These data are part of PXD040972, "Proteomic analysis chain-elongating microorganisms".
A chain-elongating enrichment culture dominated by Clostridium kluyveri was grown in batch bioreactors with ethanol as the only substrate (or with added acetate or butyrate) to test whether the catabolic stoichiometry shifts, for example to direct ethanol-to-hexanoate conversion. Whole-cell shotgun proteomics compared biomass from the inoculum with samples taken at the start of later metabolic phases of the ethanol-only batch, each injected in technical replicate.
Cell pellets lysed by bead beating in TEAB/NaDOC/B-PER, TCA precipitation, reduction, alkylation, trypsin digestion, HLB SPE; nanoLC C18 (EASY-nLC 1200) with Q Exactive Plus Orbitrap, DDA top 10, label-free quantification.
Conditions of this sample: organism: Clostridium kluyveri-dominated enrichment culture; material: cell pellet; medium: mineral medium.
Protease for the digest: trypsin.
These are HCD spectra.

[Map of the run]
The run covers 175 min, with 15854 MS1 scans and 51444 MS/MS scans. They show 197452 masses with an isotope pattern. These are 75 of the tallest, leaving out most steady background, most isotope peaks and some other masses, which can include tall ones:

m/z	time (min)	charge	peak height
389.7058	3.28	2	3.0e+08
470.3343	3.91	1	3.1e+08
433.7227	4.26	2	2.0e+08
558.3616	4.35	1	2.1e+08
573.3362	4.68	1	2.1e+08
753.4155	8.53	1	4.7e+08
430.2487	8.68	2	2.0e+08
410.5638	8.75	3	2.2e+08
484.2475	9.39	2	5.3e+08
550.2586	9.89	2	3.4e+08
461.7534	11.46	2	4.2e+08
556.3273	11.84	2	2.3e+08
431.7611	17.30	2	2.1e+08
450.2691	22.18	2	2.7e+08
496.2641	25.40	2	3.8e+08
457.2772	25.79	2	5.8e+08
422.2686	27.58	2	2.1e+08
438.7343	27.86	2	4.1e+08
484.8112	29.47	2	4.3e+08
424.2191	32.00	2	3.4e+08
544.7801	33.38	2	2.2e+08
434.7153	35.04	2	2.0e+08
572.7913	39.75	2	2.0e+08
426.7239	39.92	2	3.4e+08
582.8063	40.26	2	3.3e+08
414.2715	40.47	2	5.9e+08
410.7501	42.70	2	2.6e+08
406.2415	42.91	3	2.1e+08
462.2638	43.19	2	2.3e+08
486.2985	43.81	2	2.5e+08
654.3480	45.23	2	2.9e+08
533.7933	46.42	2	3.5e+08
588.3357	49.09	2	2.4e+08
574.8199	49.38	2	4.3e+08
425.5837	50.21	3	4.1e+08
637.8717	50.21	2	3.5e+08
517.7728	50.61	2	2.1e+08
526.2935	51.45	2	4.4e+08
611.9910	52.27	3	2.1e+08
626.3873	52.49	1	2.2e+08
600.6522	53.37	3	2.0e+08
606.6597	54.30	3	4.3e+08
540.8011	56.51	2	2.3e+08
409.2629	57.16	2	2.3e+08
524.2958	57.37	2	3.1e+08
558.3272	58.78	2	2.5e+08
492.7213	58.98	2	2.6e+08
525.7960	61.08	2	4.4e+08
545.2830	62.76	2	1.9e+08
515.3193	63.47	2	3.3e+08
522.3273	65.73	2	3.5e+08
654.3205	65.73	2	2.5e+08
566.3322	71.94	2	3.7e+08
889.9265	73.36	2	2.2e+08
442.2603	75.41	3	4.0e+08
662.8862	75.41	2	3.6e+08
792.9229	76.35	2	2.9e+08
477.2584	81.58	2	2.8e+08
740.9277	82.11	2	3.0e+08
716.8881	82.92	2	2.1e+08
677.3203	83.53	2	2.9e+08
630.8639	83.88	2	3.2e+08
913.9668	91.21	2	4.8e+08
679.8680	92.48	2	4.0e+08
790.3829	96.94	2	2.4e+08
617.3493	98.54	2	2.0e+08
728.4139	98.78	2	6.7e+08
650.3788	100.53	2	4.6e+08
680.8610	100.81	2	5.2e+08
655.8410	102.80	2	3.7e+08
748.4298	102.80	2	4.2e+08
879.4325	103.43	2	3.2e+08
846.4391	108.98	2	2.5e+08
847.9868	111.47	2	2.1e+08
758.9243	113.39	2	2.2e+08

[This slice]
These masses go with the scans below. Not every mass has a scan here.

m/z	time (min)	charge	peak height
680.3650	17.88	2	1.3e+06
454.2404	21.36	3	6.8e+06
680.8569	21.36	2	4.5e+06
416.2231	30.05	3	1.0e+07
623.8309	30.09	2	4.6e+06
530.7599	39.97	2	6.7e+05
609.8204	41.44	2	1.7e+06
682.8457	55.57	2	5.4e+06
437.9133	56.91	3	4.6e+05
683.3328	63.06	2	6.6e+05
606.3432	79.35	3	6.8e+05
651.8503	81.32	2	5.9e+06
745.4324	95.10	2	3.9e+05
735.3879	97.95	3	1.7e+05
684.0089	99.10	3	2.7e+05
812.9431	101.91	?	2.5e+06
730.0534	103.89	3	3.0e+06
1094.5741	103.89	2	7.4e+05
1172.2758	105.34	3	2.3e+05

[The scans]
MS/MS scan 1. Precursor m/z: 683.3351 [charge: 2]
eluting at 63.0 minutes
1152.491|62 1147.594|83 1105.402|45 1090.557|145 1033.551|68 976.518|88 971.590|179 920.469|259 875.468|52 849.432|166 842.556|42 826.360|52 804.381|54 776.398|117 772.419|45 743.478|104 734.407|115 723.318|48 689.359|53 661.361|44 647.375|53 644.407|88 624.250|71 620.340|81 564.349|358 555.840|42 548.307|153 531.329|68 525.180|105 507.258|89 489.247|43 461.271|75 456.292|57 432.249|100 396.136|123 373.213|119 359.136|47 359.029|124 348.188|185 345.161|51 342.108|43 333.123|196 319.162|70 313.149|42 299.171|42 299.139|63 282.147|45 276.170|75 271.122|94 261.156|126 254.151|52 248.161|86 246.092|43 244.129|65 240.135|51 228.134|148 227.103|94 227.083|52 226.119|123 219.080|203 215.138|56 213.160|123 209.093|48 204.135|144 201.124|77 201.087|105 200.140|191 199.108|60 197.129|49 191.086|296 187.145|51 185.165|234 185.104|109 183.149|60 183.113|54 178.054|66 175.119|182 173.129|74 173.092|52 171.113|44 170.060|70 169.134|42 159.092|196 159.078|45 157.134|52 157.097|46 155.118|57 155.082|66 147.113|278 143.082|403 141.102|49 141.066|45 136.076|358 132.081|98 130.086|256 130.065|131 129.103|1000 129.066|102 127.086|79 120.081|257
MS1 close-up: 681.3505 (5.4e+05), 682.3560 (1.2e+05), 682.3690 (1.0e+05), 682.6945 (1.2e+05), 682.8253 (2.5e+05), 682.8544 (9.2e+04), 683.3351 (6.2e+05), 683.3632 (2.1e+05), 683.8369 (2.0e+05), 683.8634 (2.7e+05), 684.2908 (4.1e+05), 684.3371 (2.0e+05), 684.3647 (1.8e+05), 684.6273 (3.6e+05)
Best candidate: SMNLAN[Deamidated]SVSLSNK
Assignment confidence: 0.99
Marked peaks:
129.10 → y1-H2O
130.09 → y1-NH3
147.11 → y1
191.09 → a2
219.08 → b2
244.13 → y2-NH3
261.16 → y2
299.17 → int(NLA)
333.12 → b3
348.19 → y3
461.27 → y4
548.31 → y5
647.38 → y6
734.41 → y7
849.43 → y8
920.47 → y9
1033.55 → y10
1147.59 → y11

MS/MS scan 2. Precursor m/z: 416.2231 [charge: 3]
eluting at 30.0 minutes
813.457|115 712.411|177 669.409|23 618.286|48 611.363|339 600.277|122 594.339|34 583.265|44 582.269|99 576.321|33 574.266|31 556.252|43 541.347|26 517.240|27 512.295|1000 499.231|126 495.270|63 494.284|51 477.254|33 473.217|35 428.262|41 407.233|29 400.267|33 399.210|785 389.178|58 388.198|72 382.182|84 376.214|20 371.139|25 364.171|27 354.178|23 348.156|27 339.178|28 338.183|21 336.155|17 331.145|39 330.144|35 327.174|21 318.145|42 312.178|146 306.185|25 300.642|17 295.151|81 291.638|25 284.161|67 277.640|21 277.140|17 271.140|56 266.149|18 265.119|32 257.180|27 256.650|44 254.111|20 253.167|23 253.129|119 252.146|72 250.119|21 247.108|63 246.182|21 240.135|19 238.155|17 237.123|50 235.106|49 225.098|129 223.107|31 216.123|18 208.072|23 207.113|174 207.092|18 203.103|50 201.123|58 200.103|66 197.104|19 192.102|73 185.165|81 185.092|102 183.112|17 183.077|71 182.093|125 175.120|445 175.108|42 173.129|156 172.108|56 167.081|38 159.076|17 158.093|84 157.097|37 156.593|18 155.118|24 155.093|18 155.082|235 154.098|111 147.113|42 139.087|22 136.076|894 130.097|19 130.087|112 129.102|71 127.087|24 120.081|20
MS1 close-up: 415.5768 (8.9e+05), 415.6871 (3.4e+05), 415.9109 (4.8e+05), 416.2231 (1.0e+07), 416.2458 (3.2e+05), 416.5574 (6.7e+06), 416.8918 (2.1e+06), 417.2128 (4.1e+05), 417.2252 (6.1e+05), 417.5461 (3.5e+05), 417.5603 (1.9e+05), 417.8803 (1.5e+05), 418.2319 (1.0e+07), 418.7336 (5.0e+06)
Best candidate: QAAYTTVISHR
Assignment confidence: 0.99
Marked peaks:
136.08 → Imm-Y
156.59 → y2 2+
158.09 → y1-NH3
172.11 → a2
173.13 → int(TV-CO)
175.11 → int(TT-CO)
175.12 → y1
182.09 → b2-H2O
183.08 → b2-NH3
183.11 → int(TV-H2O)
185.09 → int(TT-H2O)
197.10 → int(SH-CO)
200.10 → b2
201.12 → int(TV)
203.10 → int(TT)
207.11 → int(AY-CO)
225.10 → int(SH)
235.11 → int(AY)
237.12 → int(YT-CO)
247.11 → int(YT-H2O)
253.13 → b3-H2O
254.11 → b3-NH3
256.65 → y4 2+
265.12 → int(YT)
271.14 → b3
295.15 → y2-NH3
306.19 → y5 2+
312.18 → y2
318.15 → int(AYT-H2O)
336.16 → int(AYT)
338.18 → int(ISH)
382.18 → y3-NH3
399.21 → y3
407.23 → y7 2+
494.28 → y4-H2O
495.27 → y4-NH3
512.30 → y4
517.24 → b5-H2O
594.34 → y5-NH3
611.36 → y5
618.29 → b6-H2O
712.41 → y6
813.46 → y7

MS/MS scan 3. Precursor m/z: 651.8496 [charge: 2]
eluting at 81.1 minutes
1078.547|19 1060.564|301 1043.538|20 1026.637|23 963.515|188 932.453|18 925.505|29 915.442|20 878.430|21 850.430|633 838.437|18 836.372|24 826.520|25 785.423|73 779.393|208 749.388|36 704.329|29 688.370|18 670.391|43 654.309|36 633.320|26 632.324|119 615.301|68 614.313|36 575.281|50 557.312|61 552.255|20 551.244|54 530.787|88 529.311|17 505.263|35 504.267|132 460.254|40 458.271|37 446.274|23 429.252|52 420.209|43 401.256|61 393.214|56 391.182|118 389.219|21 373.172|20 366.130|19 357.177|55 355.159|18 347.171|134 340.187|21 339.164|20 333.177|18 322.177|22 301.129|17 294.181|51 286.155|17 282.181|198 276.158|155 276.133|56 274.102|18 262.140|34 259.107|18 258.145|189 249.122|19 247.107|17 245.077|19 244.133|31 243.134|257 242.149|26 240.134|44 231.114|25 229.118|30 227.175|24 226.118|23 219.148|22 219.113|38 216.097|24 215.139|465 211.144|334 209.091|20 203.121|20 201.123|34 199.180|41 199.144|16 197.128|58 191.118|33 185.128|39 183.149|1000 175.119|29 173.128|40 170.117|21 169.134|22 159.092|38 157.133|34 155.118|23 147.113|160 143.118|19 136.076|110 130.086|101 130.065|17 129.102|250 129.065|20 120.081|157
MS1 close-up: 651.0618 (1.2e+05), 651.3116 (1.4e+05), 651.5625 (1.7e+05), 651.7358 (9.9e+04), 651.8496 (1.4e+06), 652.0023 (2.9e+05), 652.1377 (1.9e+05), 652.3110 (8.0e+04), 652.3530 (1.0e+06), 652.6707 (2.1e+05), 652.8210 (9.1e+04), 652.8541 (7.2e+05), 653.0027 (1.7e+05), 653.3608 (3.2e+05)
Best candidate: IEPIAFQLDEK
Assignment confidence: 0.99
Marked peaks:
120.08 → Imm-F
129.10 → y1-H2O
130.09 → y1-NH3
147.11 → y1
157.13 → int(IA-CO)
183.15 → int(PI-CO)
185.13 → int(IA)
191.12 → int(AF-CO)
201.12 → int(LD-CO)
211.14 → int(PI)
215.14 → a2
219.11 → int(AF)
229.12 → int(LD)
242.15 → int(QL)
243.13 → b2
245.08 → int(DE)
258.15 → y2-H2O
276.13 → int(FQ)
276.16 → y2
282.18 → int(PIA)
322.18 → b3-H2O
340.19 → b3
347.17 → int(AFQ)
357.18 → int(QLD)
373.17 → y3-H2O
389.22 → int(FQL)
391.18 → y3
429.25 → int(PIAF)
460.25 → int(IAFQ)
504.27 → y4
530.79 → y9 2+
557.31 → int(PIAFQ)
614.31 → y5-H2O
615.30 → y5-NH3
632.32 → y5
670.39 → int(PIAFQL)
779.39 → y6
850.43 → y7
963.52 → y8
1043.54 → y9-NH3
1060.56 → y9

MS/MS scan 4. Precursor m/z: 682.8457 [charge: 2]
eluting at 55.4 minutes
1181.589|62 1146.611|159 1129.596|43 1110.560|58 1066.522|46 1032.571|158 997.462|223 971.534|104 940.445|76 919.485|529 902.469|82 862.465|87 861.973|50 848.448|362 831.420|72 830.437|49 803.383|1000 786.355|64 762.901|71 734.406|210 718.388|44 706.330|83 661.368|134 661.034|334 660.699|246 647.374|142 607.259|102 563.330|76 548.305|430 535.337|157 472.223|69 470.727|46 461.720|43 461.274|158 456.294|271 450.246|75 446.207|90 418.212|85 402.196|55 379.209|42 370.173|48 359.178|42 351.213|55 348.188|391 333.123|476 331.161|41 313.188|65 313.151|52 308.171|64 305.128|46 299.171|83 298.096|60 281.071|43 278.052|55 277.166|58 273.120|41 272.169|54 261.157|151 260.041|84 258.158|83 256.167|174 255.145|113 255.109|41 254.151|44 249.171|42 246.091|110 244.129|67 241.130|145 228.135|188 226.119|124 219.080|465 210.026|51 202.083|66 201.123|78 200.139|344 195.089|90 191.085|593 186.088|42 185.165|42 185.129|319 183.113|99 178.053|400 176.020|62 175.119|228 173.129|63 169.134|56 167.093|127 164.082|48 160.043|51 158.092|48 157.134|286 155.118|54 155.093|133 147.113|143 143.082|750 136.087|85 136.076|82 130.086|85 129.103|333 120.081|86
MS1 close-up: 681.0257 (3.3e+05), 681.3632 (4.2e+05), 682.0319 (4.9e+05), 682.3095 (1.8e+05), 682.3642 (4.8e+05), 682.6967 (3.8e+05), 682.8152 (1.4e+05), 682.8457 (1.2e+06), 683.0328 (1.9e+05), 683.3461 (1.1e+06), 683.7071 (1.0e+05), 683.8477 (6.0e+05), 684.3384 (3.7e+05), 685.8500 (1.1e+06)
Against scan 1, this peptide measures about 0.98 Da lighter. The peaks in common include scan 1's b3, y1, y2, y3, y4, y5, y6 and y7. Shifted by that mass: scan 1's y8 to 848.45, y9 to 919.49, y10 to 1032.57, y11 to 1146.61.
Best candidate: SMNLANSVSLSNK
Assignment confidence: 0.99
Marked peaks:
129.10 → y1-H2O
130.09 → y1-NH3
147.11 → y1
191.09 → a2
219.08 → b2
244.13 → y2-NH3
255.11 → int(ANS-H2O)
261.16 → y2
273.12 → int(ANS)
299.17 → int(NLA)
305.13 → a3
331.16 → y3-NH3
333.12 → b3
348.19 → y3
359.18 → int(MNL)
402.20 → int(SLSN)
418.21 → a4
446.21 → b4
461.27 → y4
548.31 → y5
647.37 → y6
734.41 → y7
830.44 → y8-H2O
831.42 → y8-NH3
848.45 → y8
919.49 → y9
1032.57 → y10
1129.60 → y11-NH3
1146.61 → y11

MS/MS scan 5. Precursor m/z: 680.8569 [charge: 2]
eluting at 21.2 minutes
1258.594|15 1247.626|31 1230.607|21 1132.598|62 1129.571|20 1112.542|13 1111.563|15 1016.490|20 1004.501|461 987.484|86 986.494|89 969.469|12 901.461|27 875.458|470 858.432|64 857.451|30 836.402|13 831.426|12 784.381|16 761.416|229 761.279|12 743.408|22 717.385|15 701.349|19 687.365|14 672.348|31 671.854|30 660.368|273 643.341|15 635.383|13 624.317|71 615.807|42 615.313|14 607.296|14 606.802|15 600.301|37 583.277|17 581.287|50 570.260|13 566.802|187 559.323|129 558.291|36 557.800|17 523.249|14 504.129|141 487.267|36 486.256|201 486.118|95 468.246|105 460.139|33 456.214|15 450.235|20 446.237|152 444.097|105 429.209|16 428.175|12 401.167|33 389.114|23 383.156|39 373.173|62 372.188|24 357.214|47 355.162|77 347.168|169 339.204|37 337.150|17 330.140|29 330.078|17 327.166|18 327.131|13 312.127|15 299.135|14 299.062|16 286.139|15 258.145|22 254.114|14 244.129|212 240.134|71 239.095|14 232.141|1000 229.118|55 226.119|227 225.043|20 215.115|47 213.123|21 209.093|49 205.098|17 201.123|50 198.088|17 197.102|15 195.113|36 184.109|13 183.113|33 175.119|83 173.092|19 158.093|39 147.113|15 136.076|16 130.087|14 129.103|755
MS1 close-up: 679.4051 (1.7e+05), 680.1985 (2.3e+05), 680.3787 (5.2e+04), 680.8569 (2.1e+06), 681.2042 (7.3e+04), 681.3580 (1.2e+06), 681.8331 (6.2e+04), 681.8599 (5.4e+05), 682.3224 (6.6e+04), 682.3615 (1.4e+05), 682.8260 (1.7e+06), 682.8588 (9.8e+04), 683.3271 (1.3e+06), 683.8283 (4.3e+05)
Best candidate: IDKENTTIVN[Deamidated]GR
Assignment confidence: 0.99
Marked peaks:
158.09 → y1-NH3
175.12 → y1
201.12 → a2
215.12 → y2-NH3
229.12 → b2
232.14 → y2
240.13 → int(KE-H2O)
244.13 → int(DK)
258.15 → int(KE)
330.14 → y3-NH3
339.20 → b3-H2O
347.17 → y3
355.16 → int(DKE-H2O)
357.21 → b3
372.19 → int(KEN)
373.17 → int(DKE)
429.21 → y4-NH3
446.24 → y4
468.25 → b4-H2O
486.26 → b4
557.80 → y10-H2O 2+
558.29 → y10-NH3 2+
559.32 → y5
566.80 → y10 2+
583.28 → b5-NH3
600.30 → b5
615.31 → y11-H2O 2+
615.81 → y11-NH3 2+
624.32 → y11 2+
643.34 → y6-NH3
660.37 → y6
671.85 → precursor-H2O 2+
672.35 → precursor-NH3 2+
701.35 → b6
743.41 → y7-H2O
761.42 → y7
784.38 → b7-H2O
857.45 → y8-H2O
858.43 → y8-NH3
875.46 → y8
986.49 → y9-H2O
987.48 → y9-NH3
1004.50 → y9
1111.56 → b10-H2O
1112.54 → b10-NH3
1129.57 → b10
1132.60 → y10
1230.61 → y11-NH3
1247.63 → y11

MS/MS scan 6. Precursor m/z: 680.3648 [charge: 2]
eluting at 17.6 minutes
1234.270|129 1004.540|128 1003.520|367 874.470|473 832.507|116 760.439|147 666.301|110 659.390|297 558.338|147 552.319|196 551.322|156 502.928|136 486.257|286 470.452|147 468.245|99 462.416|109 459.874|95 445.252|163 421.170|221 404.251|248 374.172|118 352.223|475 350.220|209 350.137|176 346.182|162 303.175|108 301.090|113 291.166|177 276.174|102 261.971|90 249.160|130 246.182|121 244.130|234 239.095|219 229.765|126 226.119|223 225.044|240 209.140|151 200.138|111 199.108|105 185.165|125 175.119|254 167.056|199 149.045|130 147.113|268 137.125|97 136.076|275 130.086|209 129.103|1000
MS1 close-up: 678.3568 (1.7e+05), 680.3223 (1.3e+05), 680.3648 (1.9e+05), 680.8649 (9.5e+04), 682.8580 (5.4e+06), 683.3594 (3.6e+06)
Compared with scan 5, this peptide measures about 0.98 Da lighter. The peaks in common include scan 5's b4 and y1. Shifted by that mass: scan 5's y3 to 346.18, y4 to 445.25, y5 to 558.34, y6 to 659.39, y7 to 760.44.
Best candidate: IDKENTTIVNGR
Assignment confidence: 0.99
Marked peaks:
175.12 → y1
346.18 → y3
445.25 → y4
468.25 → b4-H2O
486.26 → b4
558.34 → y5
659.39 → y6
760.44 → y7
874.47 → y8
1003.52 → y9

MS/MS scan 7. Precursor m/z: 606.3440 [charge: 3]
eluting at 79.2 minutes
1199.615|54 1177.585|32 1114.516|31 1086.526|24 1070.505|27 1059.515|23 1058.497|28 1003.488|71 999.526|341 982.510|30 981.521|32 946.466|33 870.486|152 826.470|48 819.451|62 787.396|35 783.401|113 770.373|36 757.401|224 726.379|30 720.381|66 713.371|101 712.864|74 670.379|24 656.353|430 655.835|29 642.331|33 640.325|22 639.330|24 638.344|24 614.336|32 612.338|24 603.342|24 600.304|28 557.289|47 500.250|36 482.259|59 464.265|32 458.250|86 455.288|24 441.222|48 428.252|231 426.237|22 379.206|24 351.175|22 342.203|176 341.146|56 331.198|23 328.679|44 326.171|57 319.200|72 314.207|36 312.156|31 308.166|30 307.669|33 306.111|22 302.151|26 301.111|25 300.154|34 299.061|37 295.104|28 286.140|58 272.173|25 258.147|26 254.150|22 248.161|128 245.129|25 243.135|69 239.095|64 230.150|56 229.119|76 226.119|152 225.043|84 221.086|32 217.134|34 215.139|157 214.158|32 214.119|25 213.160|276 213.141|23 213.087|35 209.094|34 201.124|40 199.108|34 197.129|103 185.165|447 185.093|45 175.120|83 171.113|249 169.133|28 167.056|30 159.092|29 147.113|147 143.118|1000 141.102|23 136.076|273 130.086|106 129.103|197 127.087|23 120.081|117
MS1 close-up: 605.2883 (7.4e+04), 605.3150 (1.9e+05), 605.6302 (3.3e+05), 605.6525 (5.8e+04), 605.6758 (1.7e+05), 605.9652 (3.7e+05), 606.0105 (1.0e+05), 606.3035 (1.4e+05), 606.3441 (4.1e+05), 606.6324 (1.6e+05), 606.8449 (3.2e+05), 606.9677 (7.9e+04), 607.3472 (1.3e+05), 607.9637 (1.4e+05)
Best candidate: NVHLGAGAVVAGVLEPPSK as its M+2 isotope
Assignment confidence: 0.90
Marked peaks:
129.10 → y1-H2O
130.09 → y1-NH3
147.11 → y1
214.12 → b2
331.20 → y3
351.18 → b3
428.25 → y4
464.27 → b4
557.29 → y5
603.34 → y13-H2O 2+
670.38 → y6
720.38 → b8
819.45 → b9
826.47 → y8

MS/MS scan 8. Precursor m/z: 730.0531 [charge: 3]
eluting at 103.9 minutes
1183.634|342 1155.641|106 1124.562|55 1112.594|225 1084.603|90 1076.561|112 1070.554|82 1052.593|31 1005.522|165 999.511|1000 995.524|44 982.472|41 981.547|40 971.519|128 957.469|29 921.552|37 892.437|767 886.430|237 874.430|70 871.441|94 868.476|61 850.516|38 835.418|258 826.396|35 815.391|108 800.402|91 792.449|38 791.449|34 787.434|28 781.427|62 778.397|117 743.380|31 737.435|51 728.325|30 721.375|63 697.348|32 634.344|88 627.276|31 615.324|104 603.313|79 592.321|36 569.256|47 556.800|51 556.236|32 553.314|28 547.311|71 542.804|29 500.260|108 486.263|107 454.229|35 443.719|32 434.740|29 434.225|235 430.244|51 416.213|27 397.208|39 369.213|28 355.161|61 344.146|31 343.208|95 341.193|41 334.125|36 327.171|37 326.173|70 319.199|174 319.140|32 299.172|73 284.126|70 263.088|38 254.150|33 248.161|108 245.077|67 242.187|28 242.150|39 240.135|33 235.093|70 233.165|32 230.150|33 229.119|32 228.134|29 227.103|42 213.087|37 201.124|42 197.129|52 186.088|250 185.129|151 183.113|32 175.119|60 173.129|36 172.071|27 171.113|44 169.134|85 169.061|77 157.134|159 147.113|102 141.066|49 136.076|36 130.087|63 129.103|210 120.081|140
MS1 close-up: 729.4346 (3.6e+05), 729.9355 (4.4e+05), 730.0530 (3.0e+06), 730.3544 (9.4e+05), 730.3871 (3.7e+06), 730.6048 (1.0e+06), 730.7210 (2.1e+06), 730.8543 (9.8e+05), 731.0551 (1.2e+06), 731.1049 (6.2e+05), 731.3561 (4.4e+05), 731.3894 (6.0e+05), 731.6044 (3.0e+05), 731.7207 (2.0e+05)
Best candidate: MMALRPDALIALGGGSSIDATK
Assignment confidence: 0.99
Marked peaks:
129.10 → y1-H2O
130.09 → y1-NH3
147.11 → y1
157.13 → int(AL-CO)
171.11 → int(LG)
172.07 → int(GGG)
173.13 → int(SI-CO)
183.11 → int(SI-H2O)
185.13 → int(AL)
201.12 → int(SI)
213.09 → int(PD)
228.13 → int(LGG)
229.12 → int(ID)
230.15 → y2-H2O
235.09 → a2
242.15 → int(ALG)
245.08 → b2-H2O
248.16 → y2
263.09 → b2
284.13 → int(PDA)
299.17 → int(ALGG)
319.20 → y3
334.13 → b3
397.21 → int(PDAL)
416.21 → y4-H2O
434.23 → y4
443.72 → b8 2+
500.26 → b9 2+
547.31 → y5
556.80 → b10 2+
592.32 → b11 2+
603.31 → b5
634.34 → y6
721.38 → y7
778.40 → y8
815.39 → b7
835.42 → y9
874.43 → y10-H2O
886.43 → b8
892.44 → y10
971.52 → a9
999.51 → b9
1005.52 → y11
1076.56 → y12
1084.60 → a10
1112.59 → b10
1155.64 → a11
1183.63 → b11

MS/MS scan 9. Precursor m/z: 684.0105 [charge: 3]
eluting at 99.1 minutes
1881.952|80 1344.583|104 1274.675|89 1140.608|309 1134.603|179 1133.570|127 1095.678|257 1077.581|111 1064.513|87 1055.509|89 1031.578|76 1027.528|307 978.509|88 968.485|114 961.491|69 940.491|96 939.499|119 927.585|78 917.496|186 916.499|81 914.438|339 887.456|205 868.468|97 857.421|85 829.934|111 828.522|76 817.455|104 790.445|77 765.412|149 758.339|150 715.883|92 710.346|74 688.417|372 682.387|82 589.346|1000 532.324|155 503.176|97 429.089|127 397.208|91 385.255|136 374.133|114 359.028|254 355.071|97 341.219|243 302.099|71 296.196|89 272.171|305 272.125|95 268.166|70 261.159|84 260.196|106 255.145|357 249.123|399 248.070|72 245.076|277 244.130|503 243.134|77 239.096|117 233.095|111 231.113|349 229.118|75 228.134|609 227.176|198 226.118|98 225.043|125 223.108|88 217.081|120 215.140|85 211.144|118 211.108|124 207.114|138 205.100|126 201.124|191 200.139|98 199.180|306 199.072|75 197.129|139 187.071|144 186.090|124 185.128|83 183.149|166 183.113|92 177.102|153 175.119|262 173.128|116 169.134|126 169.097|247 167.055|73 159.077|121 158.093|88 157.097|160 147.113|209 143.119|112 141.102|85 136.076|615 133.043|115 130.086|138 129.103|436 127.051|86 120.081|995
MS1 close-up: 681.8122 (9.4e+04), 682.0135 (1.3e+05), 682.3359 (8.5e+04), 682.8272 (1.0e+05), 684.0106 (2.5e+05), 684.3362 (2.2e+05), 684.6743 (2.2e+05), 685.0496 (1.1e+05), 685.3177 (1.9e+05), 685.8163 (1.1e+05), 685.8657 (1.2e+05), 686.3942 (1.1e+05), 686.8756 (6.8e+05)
Best candidate: EFDEVRPISC[Carbamidomethyl]EVGFLPR
Assignment confidence: 0.99
Marked peaks:
120.08 → Imm-F
133.04 → Imm-C(cam)
158.09 → y1-NH3
175.12 → y1
249.12 → a2
255.15 → y2-NH3
272.17 → y2
374.13 → b3-H2O
385.26 → y3
503.18 → b4-H2O
532.32 → y4
589.35 → y5
688.42 → y6
715.88 → y12 2+
758.34 → b6-H2O
765.41 → y13 2+
817.46 → y7
829.93 → y14 2+
887.46 → y15 2+
968.49 → b8-H2O
1055.51 → b9-H2O
1064.51 → y9
1274.68 → y11
1344.58 → b11-H2O

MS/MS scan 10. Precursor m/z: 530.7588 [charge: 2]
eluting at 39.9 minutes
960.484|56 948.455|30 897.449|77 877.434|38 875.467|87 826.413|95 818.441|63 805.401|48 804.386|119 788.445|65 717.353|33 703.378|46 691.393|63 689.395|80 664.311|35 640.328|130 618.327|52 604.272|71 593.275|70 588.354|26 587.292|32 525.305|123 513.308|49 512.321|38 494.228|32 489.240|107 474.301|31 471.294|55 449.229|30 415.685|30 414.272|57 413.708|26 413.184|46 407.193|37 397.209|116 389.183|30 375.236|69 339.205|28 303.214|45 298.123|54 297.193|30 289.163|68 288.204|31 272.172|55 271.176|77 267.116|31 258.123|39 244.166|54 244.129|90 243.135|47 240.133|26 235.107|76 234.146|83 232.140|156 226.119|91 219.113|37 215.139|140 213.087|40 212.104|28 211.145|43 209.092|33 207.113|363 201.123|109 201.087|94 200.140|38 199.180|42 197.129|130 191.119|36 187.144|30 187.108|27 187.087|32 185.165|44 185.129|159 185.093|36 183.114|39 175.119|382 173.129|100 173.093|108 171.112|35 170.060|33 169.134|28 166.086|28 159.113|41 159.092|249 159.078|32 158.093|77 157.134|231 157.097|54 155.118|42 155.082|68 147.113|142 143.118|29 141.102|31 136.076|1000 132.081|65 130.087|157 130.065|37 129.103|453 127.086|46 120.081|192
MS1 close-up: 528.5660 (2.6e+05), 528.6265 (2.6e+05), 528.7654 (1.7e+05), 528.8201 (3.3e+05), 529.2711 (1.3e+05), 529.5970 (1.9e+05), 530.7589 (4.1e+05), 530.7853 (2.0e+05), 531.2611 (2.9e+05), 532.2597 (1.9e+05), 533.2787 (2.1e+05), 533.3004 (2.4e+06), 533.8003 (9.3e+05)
Best candidate: YAWDKYSK
Assignment confidence: 0.99
Marked peaks:
129.10 → y1-H2O
130.09 → y1-NH3
136.08 → Imm-Y
147.11 → y1
159.09 → Imm-W
207.11 → a2
234.15 → y2
235.11 → b2
397.21 → y3
407.19 → int(DKY)
413.71 → y6 2+
449.23 → y7 2+
494.23 → int(DKYS)
525.31 → y4
593.28 → int(WDKY)
640.33 → y5
664.31 → b5
826.41 → y6
897.45 → y7

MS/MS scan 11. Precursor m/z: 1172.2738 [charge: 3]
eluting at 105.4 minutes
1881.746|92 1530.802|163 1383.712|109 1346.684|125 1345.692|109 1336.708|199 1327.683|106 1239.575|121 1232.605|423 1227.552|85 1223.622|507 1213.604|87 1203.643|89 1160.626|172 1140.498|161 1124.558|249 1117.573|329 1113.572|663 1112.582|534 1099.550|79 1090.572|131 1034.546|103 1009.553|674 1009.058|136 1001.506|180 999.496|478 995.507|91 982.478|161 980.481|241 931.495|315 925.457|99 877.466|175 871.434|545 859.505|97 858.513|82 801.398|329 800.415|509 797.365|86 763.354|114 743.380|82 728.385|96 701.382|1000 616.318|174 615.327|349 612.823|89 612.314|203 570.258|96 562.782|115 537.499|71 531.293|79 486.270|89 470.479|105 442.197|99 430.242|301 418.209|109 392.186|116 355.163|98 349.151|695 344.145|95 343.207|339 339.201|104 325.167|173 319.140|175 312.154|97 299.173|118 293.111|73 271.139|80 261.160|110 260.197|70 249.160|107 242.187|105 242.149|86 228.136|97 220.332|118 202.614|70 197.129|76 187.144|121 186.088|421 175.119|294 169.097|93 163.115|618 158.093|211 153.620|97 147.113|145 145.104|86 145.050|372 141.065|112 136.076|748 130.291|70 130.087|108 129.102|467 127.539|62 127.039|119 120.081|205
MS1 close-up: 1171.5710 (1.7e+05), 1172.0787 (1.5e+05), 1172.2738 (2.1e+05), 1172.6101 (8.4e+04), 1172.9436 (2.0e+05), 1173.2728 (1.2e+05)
Best candidate: unassigned

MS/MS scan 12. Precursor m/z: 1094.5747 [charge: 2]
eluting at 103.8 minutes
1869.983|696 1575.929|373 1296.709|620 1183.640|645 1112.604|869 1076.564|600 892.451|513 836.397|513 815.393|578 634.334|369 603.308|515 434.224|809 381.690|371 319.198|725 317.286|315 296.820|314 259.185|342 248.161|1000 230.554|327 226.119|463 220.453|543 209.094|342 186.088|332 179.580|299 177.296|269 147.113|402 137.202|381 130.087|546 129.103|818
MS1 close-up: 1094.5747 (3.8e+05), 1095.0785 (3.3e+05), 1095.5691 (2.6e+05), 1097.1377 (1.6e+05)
The same neutral mass as scan 8, in a different charge state and at about the same time. The peaks in common include that scan's b11, y1, y2, y3, y4, y6, y10 and y12.
Best candidate: MMALRPDALIALGGGSSIDATK
Assignment confidence: 0.90
Marked peaks:
129.10 → y1-H2O
130.09 → y1-NH3
147.11 → y1
248.16 → y2
319.20 → y3
434.22 → y4
603.31 → b5
634.33 → y6
815.39 → b7
892.45 → y10
1076.56 → y12
1112.60 → b10
1183.64 → b11
1296.71 → b12
1869.98 → b19

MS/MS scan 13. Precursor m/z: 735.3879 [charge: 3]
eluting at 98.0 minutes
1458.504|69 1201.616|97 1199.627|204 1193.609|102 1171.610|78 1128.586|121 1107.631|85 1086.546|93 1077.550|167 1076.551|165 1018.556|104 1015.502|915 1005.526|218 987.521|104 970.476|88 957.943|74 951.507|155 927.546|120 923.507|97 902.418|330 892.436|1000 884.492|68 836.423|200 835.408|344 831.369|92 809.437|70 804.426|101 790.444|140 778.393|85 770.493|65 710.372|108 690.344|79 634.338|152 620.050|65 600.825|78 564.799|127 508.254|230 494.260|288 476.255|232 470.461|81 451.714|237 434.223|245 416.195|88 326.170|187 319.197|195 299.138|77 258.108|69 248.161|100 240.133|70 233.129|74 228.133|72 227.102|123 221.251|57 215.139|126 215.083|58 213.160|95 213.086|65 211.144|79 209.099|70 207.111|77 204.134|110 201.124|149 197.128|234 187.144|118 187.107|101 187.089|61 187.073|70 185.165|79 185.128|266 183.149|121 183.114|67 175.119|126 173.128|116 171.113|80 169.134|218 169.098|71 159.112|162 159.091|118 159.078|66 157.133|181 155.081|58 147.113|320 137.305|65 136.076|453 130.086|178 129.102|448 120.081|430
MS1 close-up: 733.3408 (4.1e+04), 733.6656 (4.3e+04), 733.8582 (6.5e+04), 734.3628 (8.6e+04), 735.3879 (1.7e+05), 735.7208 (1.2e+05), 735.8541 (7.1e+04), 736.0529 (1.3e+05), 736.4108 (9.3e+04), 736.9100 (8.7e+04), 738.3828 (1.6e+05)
Compared with scan 8, this peptide measures about 16.00 Da heavier. Shared peaks include that scan's y3, y4, y6, y8, y9, y10, y11 and y12. Moved by the same mass, divided by the ion's charge: scan 8's b8 to 902.42, b8 2+ to 451.71, b9 to 1015.50, b9 2+ to 508.25, b10 to 1128.59.
Best candidate: M[Oxidation]MALRPDALIALGGGSSIDATK
Assignment confidence: 0.55
Other possibilities: MM[Oxidation]ALRPDALIALGGGSSIDATK - 0.45
Too few site-determining ions to place the modification firmly.
Marked peaks, taking the likeliest candidate:
129.10 → y1-H2O
130.09 → y1-NH3
147.11 → y1
157.13 → int(AL-CO)
159.08 → int(DA-CO)
171.11 → int(LG)
173.13 → int(SI-CO)
183.11 → int(SI-H2O)
185.13 → int(AL)
187.07 → int(DA)
201.12 → int(SI)
209.10 → y4-NH3 2+
213.09 → int(PD)
215.08 → b2-CH4SO
228.13 → int(LGG)
248.16 → y2
319.20 → y3
416.20 → b7 2+
434.22 → y4
451.71 → b8 2+
494.26 → y11-H2O 2+
508.25 → b9 2+
564.80 → b10 2+
634.34 → y6
778.39 → y8
835.41 → y9
892.44 → y10
902.42 → b8
951.51 → b9-CH4SO
970.48 → b20-NH3 2+
987.52 → y11-H2O
1005.53 → y11
1015.50 → b9
1076.55 → y12
1077.55 → y12 M+1
1128.59 → b10
1199.63 → b11

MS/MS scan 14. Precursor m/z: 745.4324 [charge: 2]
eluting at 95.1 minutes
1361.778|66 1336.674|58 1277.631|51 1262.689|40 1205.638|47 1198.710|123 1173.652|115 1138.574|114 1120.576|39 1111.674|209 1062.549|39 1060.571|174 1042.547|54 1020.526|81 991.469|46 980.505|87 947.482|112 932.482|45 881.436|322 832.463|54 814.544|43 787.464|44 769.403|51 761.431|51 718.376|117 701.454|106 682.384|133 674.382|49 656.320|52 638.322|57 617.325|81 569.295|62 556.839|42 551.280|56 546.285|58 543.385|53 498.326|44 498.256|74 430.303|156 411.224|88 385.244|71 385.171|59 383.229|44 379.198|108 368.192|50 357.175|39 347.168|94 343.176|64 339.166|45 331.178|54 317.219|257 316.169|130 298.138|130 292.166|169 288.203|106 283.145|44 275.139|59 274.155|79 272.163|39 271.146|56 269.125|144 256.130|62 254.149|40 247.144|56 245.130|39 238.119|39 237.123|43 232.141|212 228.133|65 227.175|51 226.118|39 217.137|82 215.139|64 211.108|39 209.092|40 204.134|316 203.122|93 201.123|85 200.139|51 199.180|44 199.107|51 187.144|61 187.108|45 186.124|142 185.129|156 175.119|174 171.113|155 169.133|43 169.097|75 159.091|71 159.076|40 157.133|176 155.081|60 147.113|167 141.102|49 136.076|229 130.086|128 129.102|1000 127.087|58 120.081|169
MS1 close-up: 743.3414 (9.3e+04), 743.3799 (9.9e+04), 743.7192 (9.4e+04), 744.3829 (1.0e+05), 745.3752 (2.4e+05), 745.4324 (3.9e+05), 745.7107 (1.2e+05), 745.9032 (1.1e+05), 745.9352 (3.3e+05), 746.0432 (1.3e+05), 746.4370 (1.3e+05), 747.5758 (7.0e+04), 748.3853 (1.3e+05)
Best candidate: KYSPAEISAIILGK
Assignment confidence: 0.99
Marked peaks:
129.10 → y1-H2O
130.09 → y1-NH3
136.08 → Imm-Y
147.11 → y1
186.12 → y2-H2O
187.11 → y2-NH3
204.13 → y2
238.12 → int(SPA-H2O)
256.13 → int(SPA)
274.16 → b2-H2O
275.14 → b2-NH3
292.17 → b2
298.14 → int(PAE)
317.22 → y3
379.20 → b3
385.17 → int(SPAE)
385.24 → int(ISAI)
411.22 → int(PAEI)
430.30 → y4
498.26 → int(PAEIS)
543.39 → y5
569.30 → int(PAEISA)
701.45 → y7
814.54 → y8
947.48 → b9
1042.55 → b10-H2O
1060.57 → b10
1111.67 → y11
1173.65 → b11
1198.71 → y12
1361.78 → y13

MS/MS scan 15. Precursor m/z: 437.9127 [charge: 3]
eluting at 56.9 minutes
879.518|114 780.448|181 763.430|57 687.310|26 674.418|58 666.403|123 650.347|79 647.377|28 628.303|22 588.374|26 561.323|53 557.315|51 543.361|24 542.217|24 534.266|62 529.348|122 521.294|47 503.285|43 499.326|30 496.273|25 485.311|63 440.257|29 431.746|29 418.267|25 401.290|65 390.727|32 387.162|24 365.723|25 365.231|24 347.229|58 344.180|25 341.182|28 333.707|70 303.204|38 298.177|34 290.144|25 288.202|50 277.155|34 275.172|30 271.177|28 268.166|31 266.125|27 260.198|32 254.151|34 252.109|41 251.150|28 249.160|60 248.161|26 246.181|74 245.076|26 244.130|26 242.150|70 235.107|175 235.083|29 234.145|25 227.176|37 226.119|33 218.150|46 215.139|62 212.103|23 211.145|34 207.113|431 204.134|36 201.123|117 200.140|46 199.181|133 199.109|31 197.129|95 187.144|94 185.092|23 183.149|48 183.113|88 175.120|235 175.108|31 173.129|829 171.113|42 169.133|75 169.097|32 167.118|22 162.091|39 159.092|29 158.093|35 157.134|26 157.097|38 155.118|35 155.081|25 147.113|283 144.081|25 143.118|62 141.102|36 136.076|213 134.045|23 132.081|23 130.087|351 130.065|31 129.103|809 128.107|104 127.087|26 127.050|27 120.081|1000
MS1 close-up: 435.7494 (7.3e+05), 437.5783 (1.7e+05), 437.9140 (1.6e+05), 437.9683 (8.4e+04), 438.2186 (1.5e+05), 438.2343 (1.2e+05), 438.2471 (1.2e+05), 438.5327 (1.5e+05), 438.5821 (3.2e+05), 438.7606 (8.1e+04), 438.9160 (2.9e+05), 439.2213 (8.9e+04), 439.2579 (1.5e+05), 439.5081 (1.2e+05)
Best candidate: no peptide assigned

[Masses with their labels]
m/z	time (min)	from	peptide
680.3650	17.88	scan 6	IDKENTTIVNGR
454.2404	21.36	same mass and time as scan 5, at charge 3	IDKENTTIVN[Deamidated]GR
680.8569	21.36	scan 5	IDKENTTIVN[Deamidated]GR
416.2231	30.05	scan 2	QAAYTTVISHR
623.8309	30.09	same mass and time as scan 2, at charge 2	QAAYTTVISHR
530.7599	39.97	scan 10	YAWDKYSK
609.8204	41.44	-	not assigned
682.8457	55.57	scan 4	SMNLANSVSLSNK
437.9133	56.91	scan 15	not assigned
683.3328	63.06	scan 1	SMNLAN[Deamidated]SVSLSNK
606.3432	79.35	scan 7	NVHLGAGAVVAGVLEPPSK as its M+2 isotope
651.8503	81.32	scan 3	IEPIAFQLDEK
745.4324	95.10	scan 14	KYSPAEISAIILGK
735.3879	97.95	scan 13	M[Oxidation]MALRPDALIALGGGSSIDATK (site uncertain)
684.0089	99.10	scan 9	EFDEVRPISC[Carbamidomethyl]EVGFLPR
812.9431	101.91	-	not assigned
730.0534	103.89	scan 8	MMALRPDALIALGGGSSIDATK
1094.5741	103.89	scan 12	MMALRPDALIALGGGSSIDATK
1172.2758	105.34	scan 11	not assigned